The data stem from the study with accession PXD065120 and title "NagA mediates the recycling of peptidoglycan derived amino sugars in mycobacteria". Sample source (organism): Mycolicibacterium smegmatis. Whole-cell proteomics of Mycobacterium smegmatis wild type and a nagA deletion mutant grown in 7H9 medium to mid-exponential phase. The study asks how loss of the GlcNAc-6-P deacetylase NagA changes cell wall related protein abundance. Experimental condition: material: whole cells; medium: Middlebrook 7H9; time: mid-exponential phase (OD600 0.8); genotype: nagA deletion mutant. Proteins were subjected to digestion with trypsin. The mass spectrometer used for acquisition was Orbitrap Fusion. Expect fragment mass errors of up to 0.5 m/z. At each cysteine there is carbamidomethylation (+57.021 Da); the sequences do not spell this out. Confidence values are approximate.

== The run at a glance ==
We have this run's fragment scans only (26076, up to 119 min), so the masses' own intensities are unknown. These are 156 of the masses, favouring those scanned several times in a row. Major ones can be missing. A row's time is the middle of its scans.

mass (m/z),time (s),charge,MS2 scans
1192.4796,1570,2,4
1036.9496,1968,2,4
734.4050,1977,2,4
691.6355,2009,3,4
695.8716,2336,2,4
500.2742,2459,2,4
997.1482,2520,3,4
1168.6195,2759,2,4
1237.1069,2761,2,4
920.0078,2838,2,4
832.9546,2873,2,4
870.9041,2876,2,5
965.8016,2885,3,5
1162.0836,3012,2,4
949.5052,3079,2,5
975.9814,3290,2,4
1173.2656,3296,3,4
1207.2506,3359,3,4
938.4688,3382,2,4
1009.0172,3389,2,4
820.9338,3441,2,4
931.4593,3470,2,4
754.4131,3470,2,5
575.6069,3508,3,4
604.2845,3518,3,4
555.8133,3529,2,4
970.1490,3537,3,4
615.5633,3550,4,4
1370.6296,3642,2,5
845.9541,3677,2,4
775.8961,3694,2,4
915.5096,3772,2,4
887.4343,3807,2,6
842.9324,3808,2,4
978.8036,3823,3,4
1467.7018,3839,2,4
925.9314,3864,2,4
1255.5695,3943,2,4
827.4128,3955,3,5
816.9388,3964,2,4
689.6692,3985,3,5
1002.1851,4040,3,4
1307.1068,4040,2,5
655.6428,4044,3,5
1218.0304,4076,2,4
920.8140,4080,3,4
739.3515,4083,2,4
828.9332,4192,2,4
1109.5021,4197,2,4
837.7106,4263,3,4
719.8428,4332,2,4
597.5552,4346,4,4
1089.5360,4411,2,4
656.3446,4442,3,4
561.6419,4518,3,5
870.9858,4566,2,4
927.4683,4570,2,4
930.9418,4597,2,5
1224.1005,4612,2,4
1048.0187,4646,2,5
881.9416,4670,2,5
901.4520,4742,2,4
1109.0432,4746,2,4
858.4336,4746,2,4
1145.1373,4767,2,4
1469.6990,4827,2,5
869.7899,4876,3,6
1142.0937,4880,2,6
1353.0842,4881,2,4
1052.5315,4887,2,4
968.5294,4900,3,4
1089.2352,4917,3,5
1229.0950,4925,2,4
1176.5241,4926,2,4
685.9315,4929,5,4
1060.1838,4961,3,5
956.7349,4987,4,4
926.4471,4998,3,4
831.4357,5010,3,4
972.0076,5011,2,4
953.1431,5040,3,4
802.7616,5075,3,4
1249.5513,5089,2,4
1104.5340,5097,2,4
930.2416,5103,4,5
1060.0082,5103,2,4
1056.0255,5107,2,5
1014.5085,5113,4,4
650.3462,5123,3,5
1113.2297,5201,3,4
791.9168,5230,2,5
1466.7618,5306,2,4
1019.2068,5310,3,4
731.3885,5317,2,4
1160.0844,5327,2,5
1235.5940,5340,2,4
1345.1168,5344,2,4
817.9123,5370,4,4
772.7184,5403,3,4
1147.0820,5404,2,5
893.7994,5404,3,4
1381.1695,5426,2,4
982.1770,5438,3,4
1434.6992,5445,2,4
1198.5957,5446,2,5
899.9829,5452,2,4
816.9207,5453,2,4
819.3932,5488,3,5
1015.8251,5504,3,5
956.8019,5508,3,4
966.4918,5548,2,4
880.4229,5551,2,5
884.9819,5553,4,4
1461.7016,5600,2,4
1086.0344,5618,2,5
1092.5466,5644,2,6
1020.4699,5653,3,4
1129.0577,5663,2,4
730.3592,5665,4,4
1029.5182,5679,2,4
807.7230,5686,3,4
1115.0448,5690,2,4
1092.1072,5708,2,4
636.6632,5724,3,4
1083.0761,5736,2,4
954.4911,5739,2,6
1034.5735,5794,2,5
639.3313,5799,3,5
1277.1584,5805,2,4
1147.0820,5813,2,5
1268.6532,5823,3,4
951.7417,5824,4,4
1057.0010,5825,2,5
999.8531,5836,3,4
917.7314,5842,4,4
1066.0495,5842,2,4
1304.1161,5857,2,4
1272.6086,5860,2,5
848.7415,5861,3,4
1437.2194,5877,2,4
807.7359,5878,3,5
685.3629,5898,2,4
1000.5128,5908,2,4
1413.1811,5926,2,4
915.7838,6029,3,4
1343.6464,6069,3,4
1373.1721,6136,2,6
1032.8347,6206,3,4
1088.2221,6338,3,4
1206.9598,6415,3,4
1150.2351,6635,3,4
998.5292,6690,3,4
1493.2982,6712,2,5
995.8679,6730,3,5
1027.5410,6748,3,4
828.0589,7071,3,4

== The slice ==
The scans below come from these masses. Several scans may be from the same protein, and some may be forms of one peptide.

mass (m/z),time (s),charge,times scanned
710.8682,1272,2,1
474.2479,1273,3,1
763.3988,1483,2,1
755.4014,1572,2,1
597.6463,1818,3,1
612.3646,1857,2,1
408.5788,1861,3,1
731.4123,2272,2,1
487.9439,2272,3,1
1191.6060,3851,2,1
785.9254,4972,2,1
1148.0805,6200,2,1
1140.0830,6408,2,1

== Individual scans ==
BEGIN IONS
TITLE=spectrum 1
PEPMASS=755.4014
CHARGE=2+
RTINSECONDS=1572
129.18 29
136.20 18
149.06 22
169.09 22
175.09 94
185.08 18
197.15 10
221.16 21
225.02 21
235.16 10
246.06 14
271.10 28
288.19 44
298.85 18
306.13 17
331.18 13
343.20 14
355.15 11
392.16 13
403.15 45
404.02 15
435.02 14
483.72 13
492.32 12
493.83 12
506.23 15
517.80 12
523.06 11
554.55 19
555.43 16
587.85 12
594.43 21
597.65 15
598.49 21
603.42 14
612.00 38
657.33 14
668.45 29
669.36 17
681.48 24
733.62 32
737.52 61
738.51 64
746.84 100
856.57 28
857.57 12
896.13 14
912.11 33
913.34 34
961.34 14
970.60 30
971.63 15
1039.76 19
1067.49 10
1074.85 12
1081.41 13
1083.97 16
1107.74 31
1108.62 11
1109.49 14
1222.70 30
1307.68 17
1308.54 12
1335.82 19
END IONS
Hits: {"MRDHNSTAPVLIR": "firm, 99%"}
Protein: Dihydroorotase (pyrC, I7GAC5)
Assigned peaks:
| m/z | ion |
|---|---|
| 175.09 | y(1) |
| 271.10 | b(2)-NH3 |
| 288.19 | y(2) or b(2) |
| 403.15 | b(3) |
| 404.02 | b(3) iso1 |
| 554.55 | y(10)++ |
| 612.00 | y(11)++ or b(11)++ |
| 668.45 | y(6) |
| 746.84 | precursor-H2O++ |
| 856.57 | y(8) |
| 857.57 | y(8) iso1 |
| 913.34 | b(8) |
| 970.60 | y(9) |
| 971.63 | y(9) iso1 |
| 1107.74 | y(10) |
| 1108.62 | y(10) iso1 |
| 1109.49 | b(10) |
| 1222.70 | y(11) |
| 1307.68 | a(12) |
| 1335.82 | b(12) |

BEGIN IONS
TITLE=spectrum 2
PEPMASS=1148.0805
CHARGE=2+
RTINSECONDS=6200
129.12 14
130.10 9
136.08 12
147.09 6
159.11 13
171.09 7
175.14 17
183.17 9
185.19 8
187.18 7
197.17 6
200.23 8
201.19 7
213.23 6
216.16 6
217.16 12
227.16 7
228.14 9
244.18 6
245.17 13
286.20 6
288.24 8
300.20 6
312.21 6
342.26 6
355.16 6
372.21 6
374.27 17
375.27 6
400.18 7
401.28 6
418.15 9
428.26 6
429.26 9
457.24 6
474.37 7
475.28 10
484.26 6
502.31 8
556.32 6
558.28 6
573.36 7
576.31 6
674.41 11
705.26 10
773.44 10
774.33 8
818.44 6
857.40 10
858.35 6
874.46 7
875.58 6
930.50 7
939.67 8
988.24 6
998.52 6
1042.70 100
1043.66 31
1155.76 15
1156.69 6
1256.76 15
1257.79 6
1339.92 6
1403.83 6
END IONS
Hits: {"SDNTPFETM(+15.99)TLPATVTATLLR": "firm, 99%"}
Protein: Dihydroorotase (pyrC, I7GAC5)
Assigned peaks:
| m/z | ion |
|---|---|
| 175.14 | y(1) |
| 185.19 | b(2)-H2O |
| 288.24 | y(2) |
| 300.20 | b(3)-NH3 |
| 400.18 | b(4)-H2O |
| 418.15 | b(4) |
| 484.26 | y(4)-H2O |
| 502.31 | y(4) |
| 556.32 | y(5)-NH3 |
| 573.36 | y(5) |
| 674.41 | y(6) |
| 773.44 | y(7) |
| 939.67 | y(17)++ |
| 1042.70 | y(10) |
| 1043.66 | y(10) iso1 |
| 1155.76 | y(11) |
| 1156.69 | y(11) iso1 |
| 1256.76 | y(12) |
| 1257.79 | y(12) iso1 |
| 1403.83 | y(13) |

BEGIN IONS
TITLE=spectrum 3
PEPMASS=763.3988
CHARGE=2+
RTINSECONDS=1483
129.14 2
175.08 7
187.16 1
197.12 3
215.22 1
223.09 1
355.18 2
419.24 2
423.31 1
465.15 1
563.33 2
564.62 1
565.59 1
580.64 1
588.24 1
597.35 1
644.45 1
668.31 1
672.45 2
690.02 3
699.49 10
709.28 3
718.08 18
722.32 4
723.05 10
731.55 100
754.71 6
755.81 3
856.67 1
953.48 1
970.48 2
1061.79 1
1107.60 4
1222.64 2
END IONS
Hits: {"M(+15.99)RDHNSTAPVLIR": "good, 90%"}
Protein: Dihydroorotase (pyrC, I7GAC5)
Assigned peaks:
| m/z | ion |
|---|---|
| 175.08 | y(1) |
| 597.35 | y(5) |
| 690.02 | y(12)++ |
| 1107.60 | y(10) |

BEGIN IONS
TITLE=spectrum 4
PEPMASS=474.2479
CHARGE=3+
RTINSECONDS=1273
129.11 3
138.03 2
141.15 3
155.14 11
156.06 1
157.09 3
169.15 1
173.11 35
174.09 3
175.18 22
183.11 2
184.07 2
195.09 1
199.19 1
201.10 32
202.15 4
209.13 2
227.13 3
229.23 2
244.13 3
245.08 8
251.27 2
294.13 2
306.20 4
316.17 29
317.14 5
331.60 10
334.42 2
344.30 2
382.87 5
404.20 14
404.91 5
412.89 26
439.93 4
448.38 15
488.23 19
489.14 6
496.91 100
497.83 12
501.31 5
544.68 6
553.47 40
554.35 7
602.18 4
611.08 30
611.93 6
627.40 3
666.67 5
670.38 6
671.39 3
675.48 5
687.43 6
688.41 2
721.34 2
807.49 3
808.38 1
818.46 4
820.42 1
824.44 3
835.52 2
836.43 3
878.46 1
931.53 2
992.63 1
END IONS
Hits: {"AEDLPAHGEAVRR": "firm, 99%"}
Protein: Histidinol dehydrogenase (hisD, A0QX81)
Assigned peaks:
| m/z | ion |
|---|---|
| 173.11 | a(2) |
| 175.18 | y(1) |
| 201.10 | b(2) |
| 251.27 | y(4)++ |
| 316.17 | b(3) |
| 331.60 | y(9)+++ |
| 344.30 | y(6)++ |
| 404.20 | y(7)-NH3++ or y(7)-H2O++ |
| 412.89 | y(7)++ |
| 448.38 | y(8)++ |
| 496.91 | y(9)++ |
| 501.31 | y(4) |
| 553.47 | y(10)++ |
| 611.08 | y(11)++ |
| 670.38 | y(6)-NH3 |
| 671.39 | y(6)-NH3 iso1 |
| 675.48 | y(12)++ |
| 687.43 | y(6) |
| 688.41 | y(6) iso1 |
| 807.49 | y(7)-NH3 |
| 808.38 | y(7)-NH3 iso1 |
| 824.44 | y(7) |
| 992.63 | y(9) |

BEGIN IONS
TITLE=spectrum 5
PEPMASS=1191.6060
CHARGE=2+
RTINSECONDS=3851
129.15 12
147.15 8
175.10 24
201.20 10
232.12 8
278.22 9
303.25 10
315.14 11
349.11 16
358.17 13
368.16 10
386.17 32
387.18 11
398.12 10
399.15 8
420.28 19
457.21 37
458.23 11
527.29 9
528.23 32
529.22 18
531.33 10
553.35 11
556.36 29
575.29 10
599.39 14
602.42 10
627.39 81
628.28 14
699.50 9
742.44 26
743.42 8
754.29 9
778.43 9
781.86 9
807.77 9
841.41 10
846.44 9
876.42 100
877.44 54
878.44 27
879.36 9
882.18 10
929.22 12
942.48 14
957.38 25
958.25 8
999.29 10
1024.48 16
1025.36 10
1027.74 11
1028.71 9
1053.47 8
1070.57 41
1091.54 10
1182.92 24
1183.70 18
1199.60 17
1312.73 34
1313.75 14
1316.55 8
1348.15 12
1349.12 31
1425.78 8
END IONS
Hits: {"TVNAYAAEHLEIQTVDAPGVAGR": "firm, 99%"}
Protein: Histidinol dehydrogenase (hisD, A0QX81)
Assigned peaks:
| m/z | ion |
|---|---|
| 175.10 | y(1) |
| 201.20 | b(2) |
| 232.12 | y(2) |
| 303.25 | y(3) |
| 315.14 | b(3) |
| 358.17 | a(4) |
| 368.16 | b(4)-H2O |
| 386.17 | b(4) |
| 387.18 | b(4) iso1 |
| 531.33 | b(5)-H2O |
| 556.36 | y(6) |
| 602.42 | b(6)-H2O |
| 627.39 | y(7) |
| 628.28 | y(7) iso1 |
| 742.44 | y(8) |
| 743.42 | y(8) iso1 |
| 781.86 | y(15)++ |
| 841.41 | y(9) |
| 846.44 | y(16)++ |
| 882.18 | y(17)++ |
| 942.48 | y(10) |
| 957.38 | b(9) |
| 958.25 | b(9) iso1 |
| 999.29 | y(19)++ |
| 1053.47 | b(10)-NH3 or y(11)-NH3 |
| 1070.57 | y(11) or b(10) |
| 1091.54 | y(21)++ |
| 1182.92 | precursor-H2O++ |
| 1183.70 | y(12) |
| 1199.60 | b(11) |
| 1312.73 | y(13) |
| 1313.75 | y(13) iso1 |
| 1425.78 | y(14) |

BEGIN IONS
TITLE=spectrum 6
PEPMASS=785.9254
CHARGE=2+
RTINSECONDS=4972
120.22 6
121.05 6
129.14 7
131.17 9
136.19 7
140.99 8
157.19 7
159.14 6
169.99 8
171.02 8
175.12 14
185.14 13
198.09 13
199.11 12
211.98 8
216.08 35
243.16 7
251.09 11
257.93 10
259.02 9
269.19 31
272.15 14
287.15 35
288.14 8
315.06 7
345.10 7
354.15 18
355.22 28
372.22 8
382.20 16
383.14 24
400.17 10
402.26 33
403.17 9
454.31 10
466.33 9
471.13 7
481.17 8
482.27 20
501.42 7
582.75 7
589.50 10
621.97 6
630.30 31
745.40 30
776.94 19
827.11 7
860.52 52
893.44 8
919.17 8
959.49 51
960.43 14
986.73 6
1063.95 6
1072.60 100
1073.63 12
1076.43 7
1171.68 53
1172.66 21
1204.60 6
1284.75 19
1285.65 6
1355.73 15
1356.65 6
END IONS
Hits: {"QSAIVLVDDIDAGVR": "firm, 99%"}
Protein: Histidinol dehydrogenase (hisD, A0QX81)
Assigned peaks:
| m/z | ion |
|---|---|
| 157.19 | y(1)-H2O |
| 175.12 | y(1) |
| 198.09 | b(2)-H2O |
| 216.08 | b(2) |
| 269.19 | b(3)-H2O |
| 287.15 | b(3) |
| 372.22 | a(4) |
| 382.20 | b(4)-H2O |
| 383.14 | b(4)-NH3 |
| 400.17 | b(4) |
| 402.26 | y(4) |
| 403.17 | y(4) iso1 |
| 481.17 | b(5)-H2O |
| 482.27 | b(5)-NH3 |
| 630.30 | y(6) |
| 745.40 | y(7) |
| 776.94 | precursor-H2O++ |
| 860.52 | y(8) |
| 959.49 | y(9) |
| 960.43 | y(9) iso1 |
| 1072.60 | y(10) |
| 1073.63 | y(10) iso1 |
| 1171.68 | y(11) |
| 1172.66 | y(11) iso1 |
| 1284.75 | y(12) |
| 1285.65 | y(12) iso1 |
| 1355.73 | y(13) |
| 1356.65 | y(13) iso1 |

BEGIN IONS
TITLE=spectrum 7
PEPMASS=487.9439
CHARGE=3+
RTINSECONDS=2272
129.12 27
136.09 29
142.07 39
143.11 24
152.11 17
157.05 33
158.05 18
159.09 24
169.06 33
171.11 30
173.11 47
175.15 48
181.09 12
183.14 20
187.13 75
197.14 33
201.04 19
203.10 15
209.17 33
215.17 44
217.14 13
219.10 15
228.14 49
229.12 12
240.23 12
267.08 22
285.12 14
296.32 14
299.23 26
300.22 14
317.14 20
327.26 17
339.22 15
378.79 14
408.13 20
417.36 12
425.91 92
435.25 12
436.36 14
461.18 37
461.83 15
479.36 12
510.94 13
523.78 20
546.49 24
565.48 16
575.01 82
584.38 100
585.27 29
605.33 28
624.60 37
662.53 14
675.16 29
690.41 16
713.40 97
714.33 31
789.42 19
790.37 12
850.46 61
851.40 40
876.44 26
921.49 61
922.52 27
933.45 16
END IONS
Hits: {"LTVGAVAHEGPIAAR": "firm, 99%"}
Protein: Dihydroorotase (pyrC, I7GAC5)
Assigned peaks:
| m/z | ion |
|---|---|
| 157.05 | y(1)-H2O |
| 159.09 | y(3)++ |
| 175.15 | y(1) |
| 187.13 | a(2) |
| 197.14 | b(2)-H2O |
| 215.17 | b(2) |
| 228.14 | y(2)-H2O |
| 299.23 | y(3)-H2O |
| 317.14 | y(3) |
| 425.91 | y(8)++ |
| 461.18 | y(9)++ |
| 510.94 | y(10)++ |
| 546.49 | y(11)++ |
| 575.01 | y(12)++ |
| 584.38 | y(6) |
| 585.27 | y(6) iso1 |
| 624.60 | y(13)++ |
| 675.16 | y(14)++ |
| 713.40 | y(7) |
| 714.33 | y(7) iso1 |
| 850.46 | y(8) |
| 851.40 | y(8) iso1 |
| 921.49 | y(9) |
| 922.52 | y(9) iso1 |

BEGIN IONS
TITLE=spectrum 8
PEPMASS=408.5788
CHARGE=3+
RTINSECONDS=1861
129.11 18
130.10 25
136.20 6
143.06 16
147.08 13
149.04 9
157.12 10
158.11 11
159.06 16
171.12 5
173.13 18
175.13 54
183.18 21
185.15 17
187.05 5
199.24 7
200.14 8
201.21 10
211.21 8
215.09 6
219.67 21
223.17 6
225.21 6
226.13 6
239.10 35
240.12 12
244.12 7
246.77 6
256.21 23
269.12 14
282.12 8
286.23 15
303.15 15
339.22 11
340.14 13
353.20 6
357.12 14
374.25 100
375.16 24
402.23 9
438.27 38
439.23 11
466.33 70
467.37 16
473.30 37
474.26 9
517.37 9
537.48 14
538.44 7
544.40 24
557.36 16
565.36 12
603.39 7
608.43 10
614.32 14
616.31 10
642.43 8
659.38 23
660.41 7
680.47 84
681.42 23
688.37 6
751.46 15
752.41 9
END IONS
Hits: {"VRPIVDAVAQR": "firm, 99%"}
Protein: Histidinol dehydrogenase (hisD, A0QX81)
Assigned peaks:
| m/z | ion |
|---|---|
| 157.12 | y(1)-H2O |
| 158.11 | y(1)-NH3 |
| 175.13 | y(1) |
| 256.21 | b(2) |
| 303.15 | y(2) |
| 353.20 | b(3) |
| 374.25 | y(3) |
| 375.16 | y(3) iso1 |
| 466.33 | b(4) |
| 467.37 | b(4) iso1 |
| 473.30 | y(4) |
| 474.26 | y(4) iso1 |
| 544.40 | y(5) |
| 565.36 | b(5) |
| 659.38 | y(6) |
| 660.41 | y(6) iso1 |
| 680.47 | b(6) |
| 681.42 | b(6) iso1 |
| 751.46 | b(7) |
| 752.41 | b(7) iso1 |

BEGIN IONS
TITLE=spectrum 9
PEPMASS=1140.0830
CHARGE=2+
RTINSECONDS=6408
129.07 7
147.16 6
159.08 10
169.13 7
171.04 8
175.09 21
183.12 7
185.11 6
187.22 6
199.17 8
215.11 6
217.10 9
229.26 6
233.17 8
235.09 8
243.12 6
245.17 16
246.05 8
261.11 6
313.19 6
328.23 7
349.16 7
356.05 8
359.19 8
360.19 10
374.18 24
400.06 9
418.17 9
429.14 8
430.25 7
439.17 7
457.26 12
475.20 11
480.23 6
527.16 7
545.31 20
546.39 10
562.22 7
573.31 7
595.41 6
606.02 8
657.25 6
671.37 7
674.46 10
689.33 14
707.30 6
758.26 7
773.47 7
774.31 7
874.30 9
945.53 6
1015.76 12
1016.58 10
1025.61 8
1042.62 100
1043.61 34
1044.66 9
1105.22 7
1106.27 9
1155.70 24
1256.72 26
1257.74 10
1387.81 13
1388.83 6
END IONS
Relative to scan 2, the neutral mass is about 15.99 Da lighter. Recurring here: scan 2's b(4), y(5), y(6), y(7), y(10), y(11) and y(12). Shifted by that mass: that scan's y(13) to 1387.81.
Hits: {"SDNTPFETMTLPATVTATLLR": "firm, 99%"}
Protein: Dihydroorotase (pyrC, I7GAC5)
Assigned peaks:
| m/z | ion |
|---|---|
| 175.09 | y(1) or a(2) |
| 185.11 | b(2)-H2O |
| 400.06 | b(4)-H2O |
| 418.17 | b(4) |
| 573.31 | y(5) |
| 674.46 | y(6) |
| 773.47 | y(7) |
| 874.30 | b(8)-H2O |
| 945.53 | y(9) |
| 1025.61 | y(10)-NH3 |
| 1042.62 | y(10) |
| 1043.61 | y(10) iso1 |
| 1155.70 | y(11) |
| 1256.72 | y(12) |
| 1257.74 | y(12) iso1 |
| 1387.81 | y(13) |
| 1388.83 | y(13) iso1 |

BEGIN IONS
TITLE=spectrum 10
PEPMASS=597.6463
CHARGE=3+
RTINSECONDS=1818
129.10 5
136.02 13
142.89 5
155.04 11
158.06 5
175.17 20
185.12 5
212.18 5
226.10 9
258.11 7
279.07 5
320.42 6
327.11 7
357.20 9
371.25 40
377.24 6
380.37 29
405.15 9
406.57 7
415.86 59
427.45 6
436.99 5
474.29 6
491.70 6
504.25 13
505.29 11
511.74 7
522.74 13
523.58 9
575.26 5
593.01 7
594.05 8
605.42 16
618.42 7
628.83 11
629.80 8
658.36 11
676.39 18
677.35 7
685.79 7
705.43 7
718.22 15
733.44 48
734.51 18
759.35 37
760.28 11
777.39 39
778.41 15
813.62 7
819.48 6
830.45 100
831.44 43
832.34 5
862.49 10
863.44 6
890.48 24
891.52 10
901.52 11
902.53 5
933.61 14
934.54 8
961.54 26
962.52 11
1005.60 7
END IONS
Hits: {"RTDTTTTLAPGATVTER": "firm, 99%"}
Protein: Histidinol dehydrogenase (hisD, A0QX81)
Assigned peaks:
| m/z | ion |
|---|---|
| 129.10 | a(1) |
| 175.17 | y(1) |
| 258.11 | b(2) |
| 405.15 | y(3) |
| 415.86 | y(8)++ |
| 474.29 | b(4) |
| 504.25 | y(4) |
| 575.26 | b(5) |
| 594.05 | b(12)++ |
| 605.42 | y(5) |
| 658.36 | b(6)-H2O or y(6)-H2O |
| 676.39 | y(6) or b(6) |
| 733.44 | y(7) |
| 734.51 | y(7) iso1 |
| 759.35 | b(7)-H2O |
| 760.28 | b(7)-H2O iso1 |
| 777.39 | b(7) |
| 778.41 | b(7) iso1 |
| 830.45 | y(8) |
| 831.44 | y(8) iso1 |
| 890.48 | b(8) |
| 891.52 | b(8) iso1 |
| 901.52 | y(9) |
| 902.53 | y(9) iso1 |
| 961.54 | b(9) |
| 962.52 | b(9) iso1 |

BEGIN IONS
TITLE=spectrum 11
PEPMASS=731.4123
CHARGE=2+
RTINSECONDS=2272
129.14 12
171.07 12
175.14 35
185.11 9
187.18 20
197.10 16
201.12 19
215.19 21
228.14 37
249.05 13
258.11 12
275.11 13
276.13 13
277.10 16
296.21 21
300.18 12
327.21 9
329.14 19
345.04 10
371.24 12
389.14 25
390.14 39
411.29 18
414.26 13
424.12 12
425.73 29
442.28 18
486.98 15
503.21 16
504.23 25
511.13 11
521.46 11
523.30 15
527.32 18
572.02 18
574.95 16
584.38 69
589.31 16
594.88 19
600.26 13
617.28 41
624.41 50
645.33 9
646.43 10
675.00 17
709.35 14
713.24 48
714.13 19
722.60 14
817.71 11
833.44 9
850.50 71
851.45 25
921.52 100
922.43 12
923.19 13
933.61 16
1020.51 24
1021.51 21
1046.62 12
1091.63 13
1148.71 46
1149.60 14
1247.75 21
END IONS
Same neutral mass as scan 7, in a different charge state and at about the same time. Recurring here: that scan's y(6), y(7), y(8), y(8)++, y(9), y(12)++, y(13)++ and y(14)++.
Hits: {"LTVGAVAHEGPIAAR": "firm, 99%"}
Protein: Dihydroorotase (pyrC, I7GAC5)
Assigned peaks:
| m/z | ion |
|---|---|
| 175.14 | y(1) |
| 187.18 | a(2) |
| 197.10 | b(2)-H2O |
| 215.19 | b(2) |
| 228.14 | y(2)-H2O |
| 296.21 | b(3)-H2O |
| 300.18 | y(3)-NH3 |
| 371.24 | b(4) |
| 414.26 | a(5) |
| 425.73 | y(8)++ |
| 442.28 | b(5) |
| 523.30 | b(6)-H2O |
| 527.32 | y(5) |
| 574.95 | y(12)++ |
| 584.38 | y(6) |
| 624.41 | y(13)++ |
| 675.00 | y(14)++ |
| 713.24 | y(7) |
| 714.13 | y(7) iso1 |
| 722.60 | precursor-H2O++ |
| 833.44 | y(8)-NH3 |
| 850.50 | y(8) |
| 851.45 | y(8) iso1 |
| 921.52 | y(9) |
| 922.43 | y(9) iso1 |
| 1020.51 | y(10) |
| 1091.63 | y(11) |
| 1148.71 | y(12) |
| 1149.60 | y(12) iso1 |
| 1247.75 | y(13) |

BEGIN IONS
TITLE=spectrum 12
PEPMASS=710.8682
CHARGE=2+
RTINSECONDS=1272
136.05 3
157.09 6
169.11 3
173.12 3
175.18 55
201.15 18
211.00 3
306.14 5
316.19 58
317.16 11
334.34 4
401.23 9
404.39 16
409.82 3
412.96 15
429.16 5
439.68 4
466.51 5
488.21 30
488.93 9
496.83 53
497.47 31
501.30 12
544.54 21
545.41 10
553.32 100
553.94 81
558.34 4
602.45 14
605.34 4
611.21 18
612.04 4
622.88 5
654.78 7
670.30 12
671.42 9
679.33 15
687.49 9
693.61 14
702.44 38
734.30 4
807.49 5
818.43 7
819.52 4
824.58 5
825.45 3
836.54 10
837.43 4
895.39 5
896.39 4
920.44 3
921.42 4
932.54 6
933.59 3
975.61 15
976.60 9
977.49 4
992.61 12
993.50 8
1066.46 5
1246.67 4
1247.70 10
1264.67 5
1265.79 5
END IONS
The same neutral mass as scan 4, in a different charge state and at about the same time. The peaks in common include scan 4's y(4), y(6), y(7), y(7)++, y(9), y(9)++, y(10)++ and y(11)++.
Hits: {"AEDLPAHGEAVRR": "firm, 99%"}
Protein: Histidinol dehydrogenase (hisD, A0QX81)
Assigned peaks:
| m/z | ion |
|---|---|
| 157.09 | y(1)-H2O |
| 173.12 | a(2) |
| 175.18 | y(1) |
| 201.15 | b(2) |
| 316.19 | b(3) |
| 401.23 | a(4) |
| 412.96 | y(7)++ |
| 429.16 | b(4) |
| 496.83 | y(9)++ |
| 501.30 | y(4) |
| 544.54 | y(10)-H2O++ |
| 553.32 | y(10)++ |
| 611.21 | y(11)++ |
| 687.49 | y(6) |
| 734.30 | b(7) |
| 807.49 | y(7)-NH3 |
| 824.58 | y(7) |
| 825.45 | y(7) iso1 |
| 895.39 | y(8) |
| 896.39 | y(8) iso1 |
| 920.44 | b(9) |
| 975.61 | y(9)-NH3 |
| 976.60 | y(9)-NH3 iso1 |
| 992.61 | y(9) |
| 993.50 | y(9) iso1 |
| 1246.67 | b(12) |

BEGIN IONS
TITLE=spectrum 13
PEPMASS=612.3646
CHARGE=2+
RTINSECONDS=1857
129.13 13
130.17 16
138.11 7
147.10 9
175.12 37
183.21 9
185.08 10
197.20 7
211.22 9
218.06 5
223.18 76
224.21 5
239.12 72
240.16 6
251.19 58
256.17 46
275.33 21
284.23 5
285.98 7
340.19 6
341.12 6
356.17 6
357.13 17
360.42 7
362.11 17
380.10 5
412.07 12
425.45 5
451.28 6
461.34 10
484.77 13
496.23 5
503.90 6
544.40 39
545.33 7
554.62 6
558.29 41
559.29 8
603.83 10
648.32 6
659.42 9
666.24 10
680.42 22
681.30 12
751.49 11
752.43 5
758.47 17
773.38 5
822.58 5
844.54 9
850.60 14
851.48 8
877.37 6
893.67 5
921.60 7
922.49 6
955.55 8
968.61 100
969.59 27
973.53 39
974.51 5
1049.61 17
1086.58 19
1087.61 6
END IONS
Same neutral mass as scan 8, at another charge and at about the same time. Recurring here: that scan's b(2), b(6), b(7), y(1), y(5) and y(6).
Hits: {"VRPIVDAVAQR": "firm, 99%"}
Protein: Histidinol dehydrogenase (hisD, A0QX81)
Assigned peaks:
| m/z | ion |
|---|---|
| 175.12 | y(1) |
| 239.12 | b(2)-NH3 |
| 256.17 | b(2) |
| 356.17 | y(3)-H2O |
| 357.13 | y(3)-NH3 |
| 461.34 | b(9)++ |
| 484.77 | y(9)++ |
| 544.40 | y(5) |
| 545.33 | y(5) iso1 |
| 659.42 | y(6) |
| 680.42 | b(6) |
| 681.30 | b(6) iso1 |
| 751.49 | b(7) |
| 752.43 | b(7) iso1 |
| 758.47 | y(7) |
| 822.58 | a(8) |
| 850.60 | b(8) |
| 851.48 | b(8) iso1 |
| 893.67 | a(9) |
| 921.60 | b(9) |
| 968.61 | y(9) |
| 969.59 | y(9) iso1 |
| 1049.61 | b(10) |

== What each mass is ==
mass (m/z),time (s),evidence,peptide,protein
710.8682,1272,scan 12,AEDLPAHGEAVRR,hisD
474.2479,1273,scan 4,AEDLPAHGEAVRR,hisD
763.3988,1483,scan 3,M(+15.99)RDHNSTAPVLIR,pyrC
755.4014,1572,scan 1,MRDHNSTAPVLIR,pyrC
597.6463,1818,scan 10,RTDTTTTLAPGATVTER,hisD
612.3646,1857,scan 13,VRPIVDAVAQR,hisD
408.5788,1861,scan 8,VRPIVDAVAQR,hisD
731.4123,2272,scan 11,LTVGAVAHEGPIAAR,pyrC
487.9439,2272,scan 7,LTVGAVAHEGPIAAR,pyrC
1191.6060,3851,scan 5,TVNAYAAEHLEIQTVDAPGVAGR,hisD
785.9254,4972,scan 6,QSAIVLVDDIDAGVR,hisD
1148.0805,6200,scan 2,SDNTPFETM(+15.99)TLPATVTATLLR,pyrC
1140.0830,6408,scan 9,SDNTPFETMTLPATVTATLLR,pyrC

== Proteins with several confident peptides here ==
- Scans 1, 2, 3, 7, 9 and 11: 3 peptides of Dihydroorotase (pyrC, I7GAC5). These scans cover residues 1-13, 191-205 and 405-425 of its 444 residues.
- Scans 4, 5, 6, 8, 10, 12 and 13: 5 peptides of Histidinol dehydrogenase (hisD, A0QX81). These scans cover residues 42-52, 110-126, 320-357 and 429-441 of its 445 residues.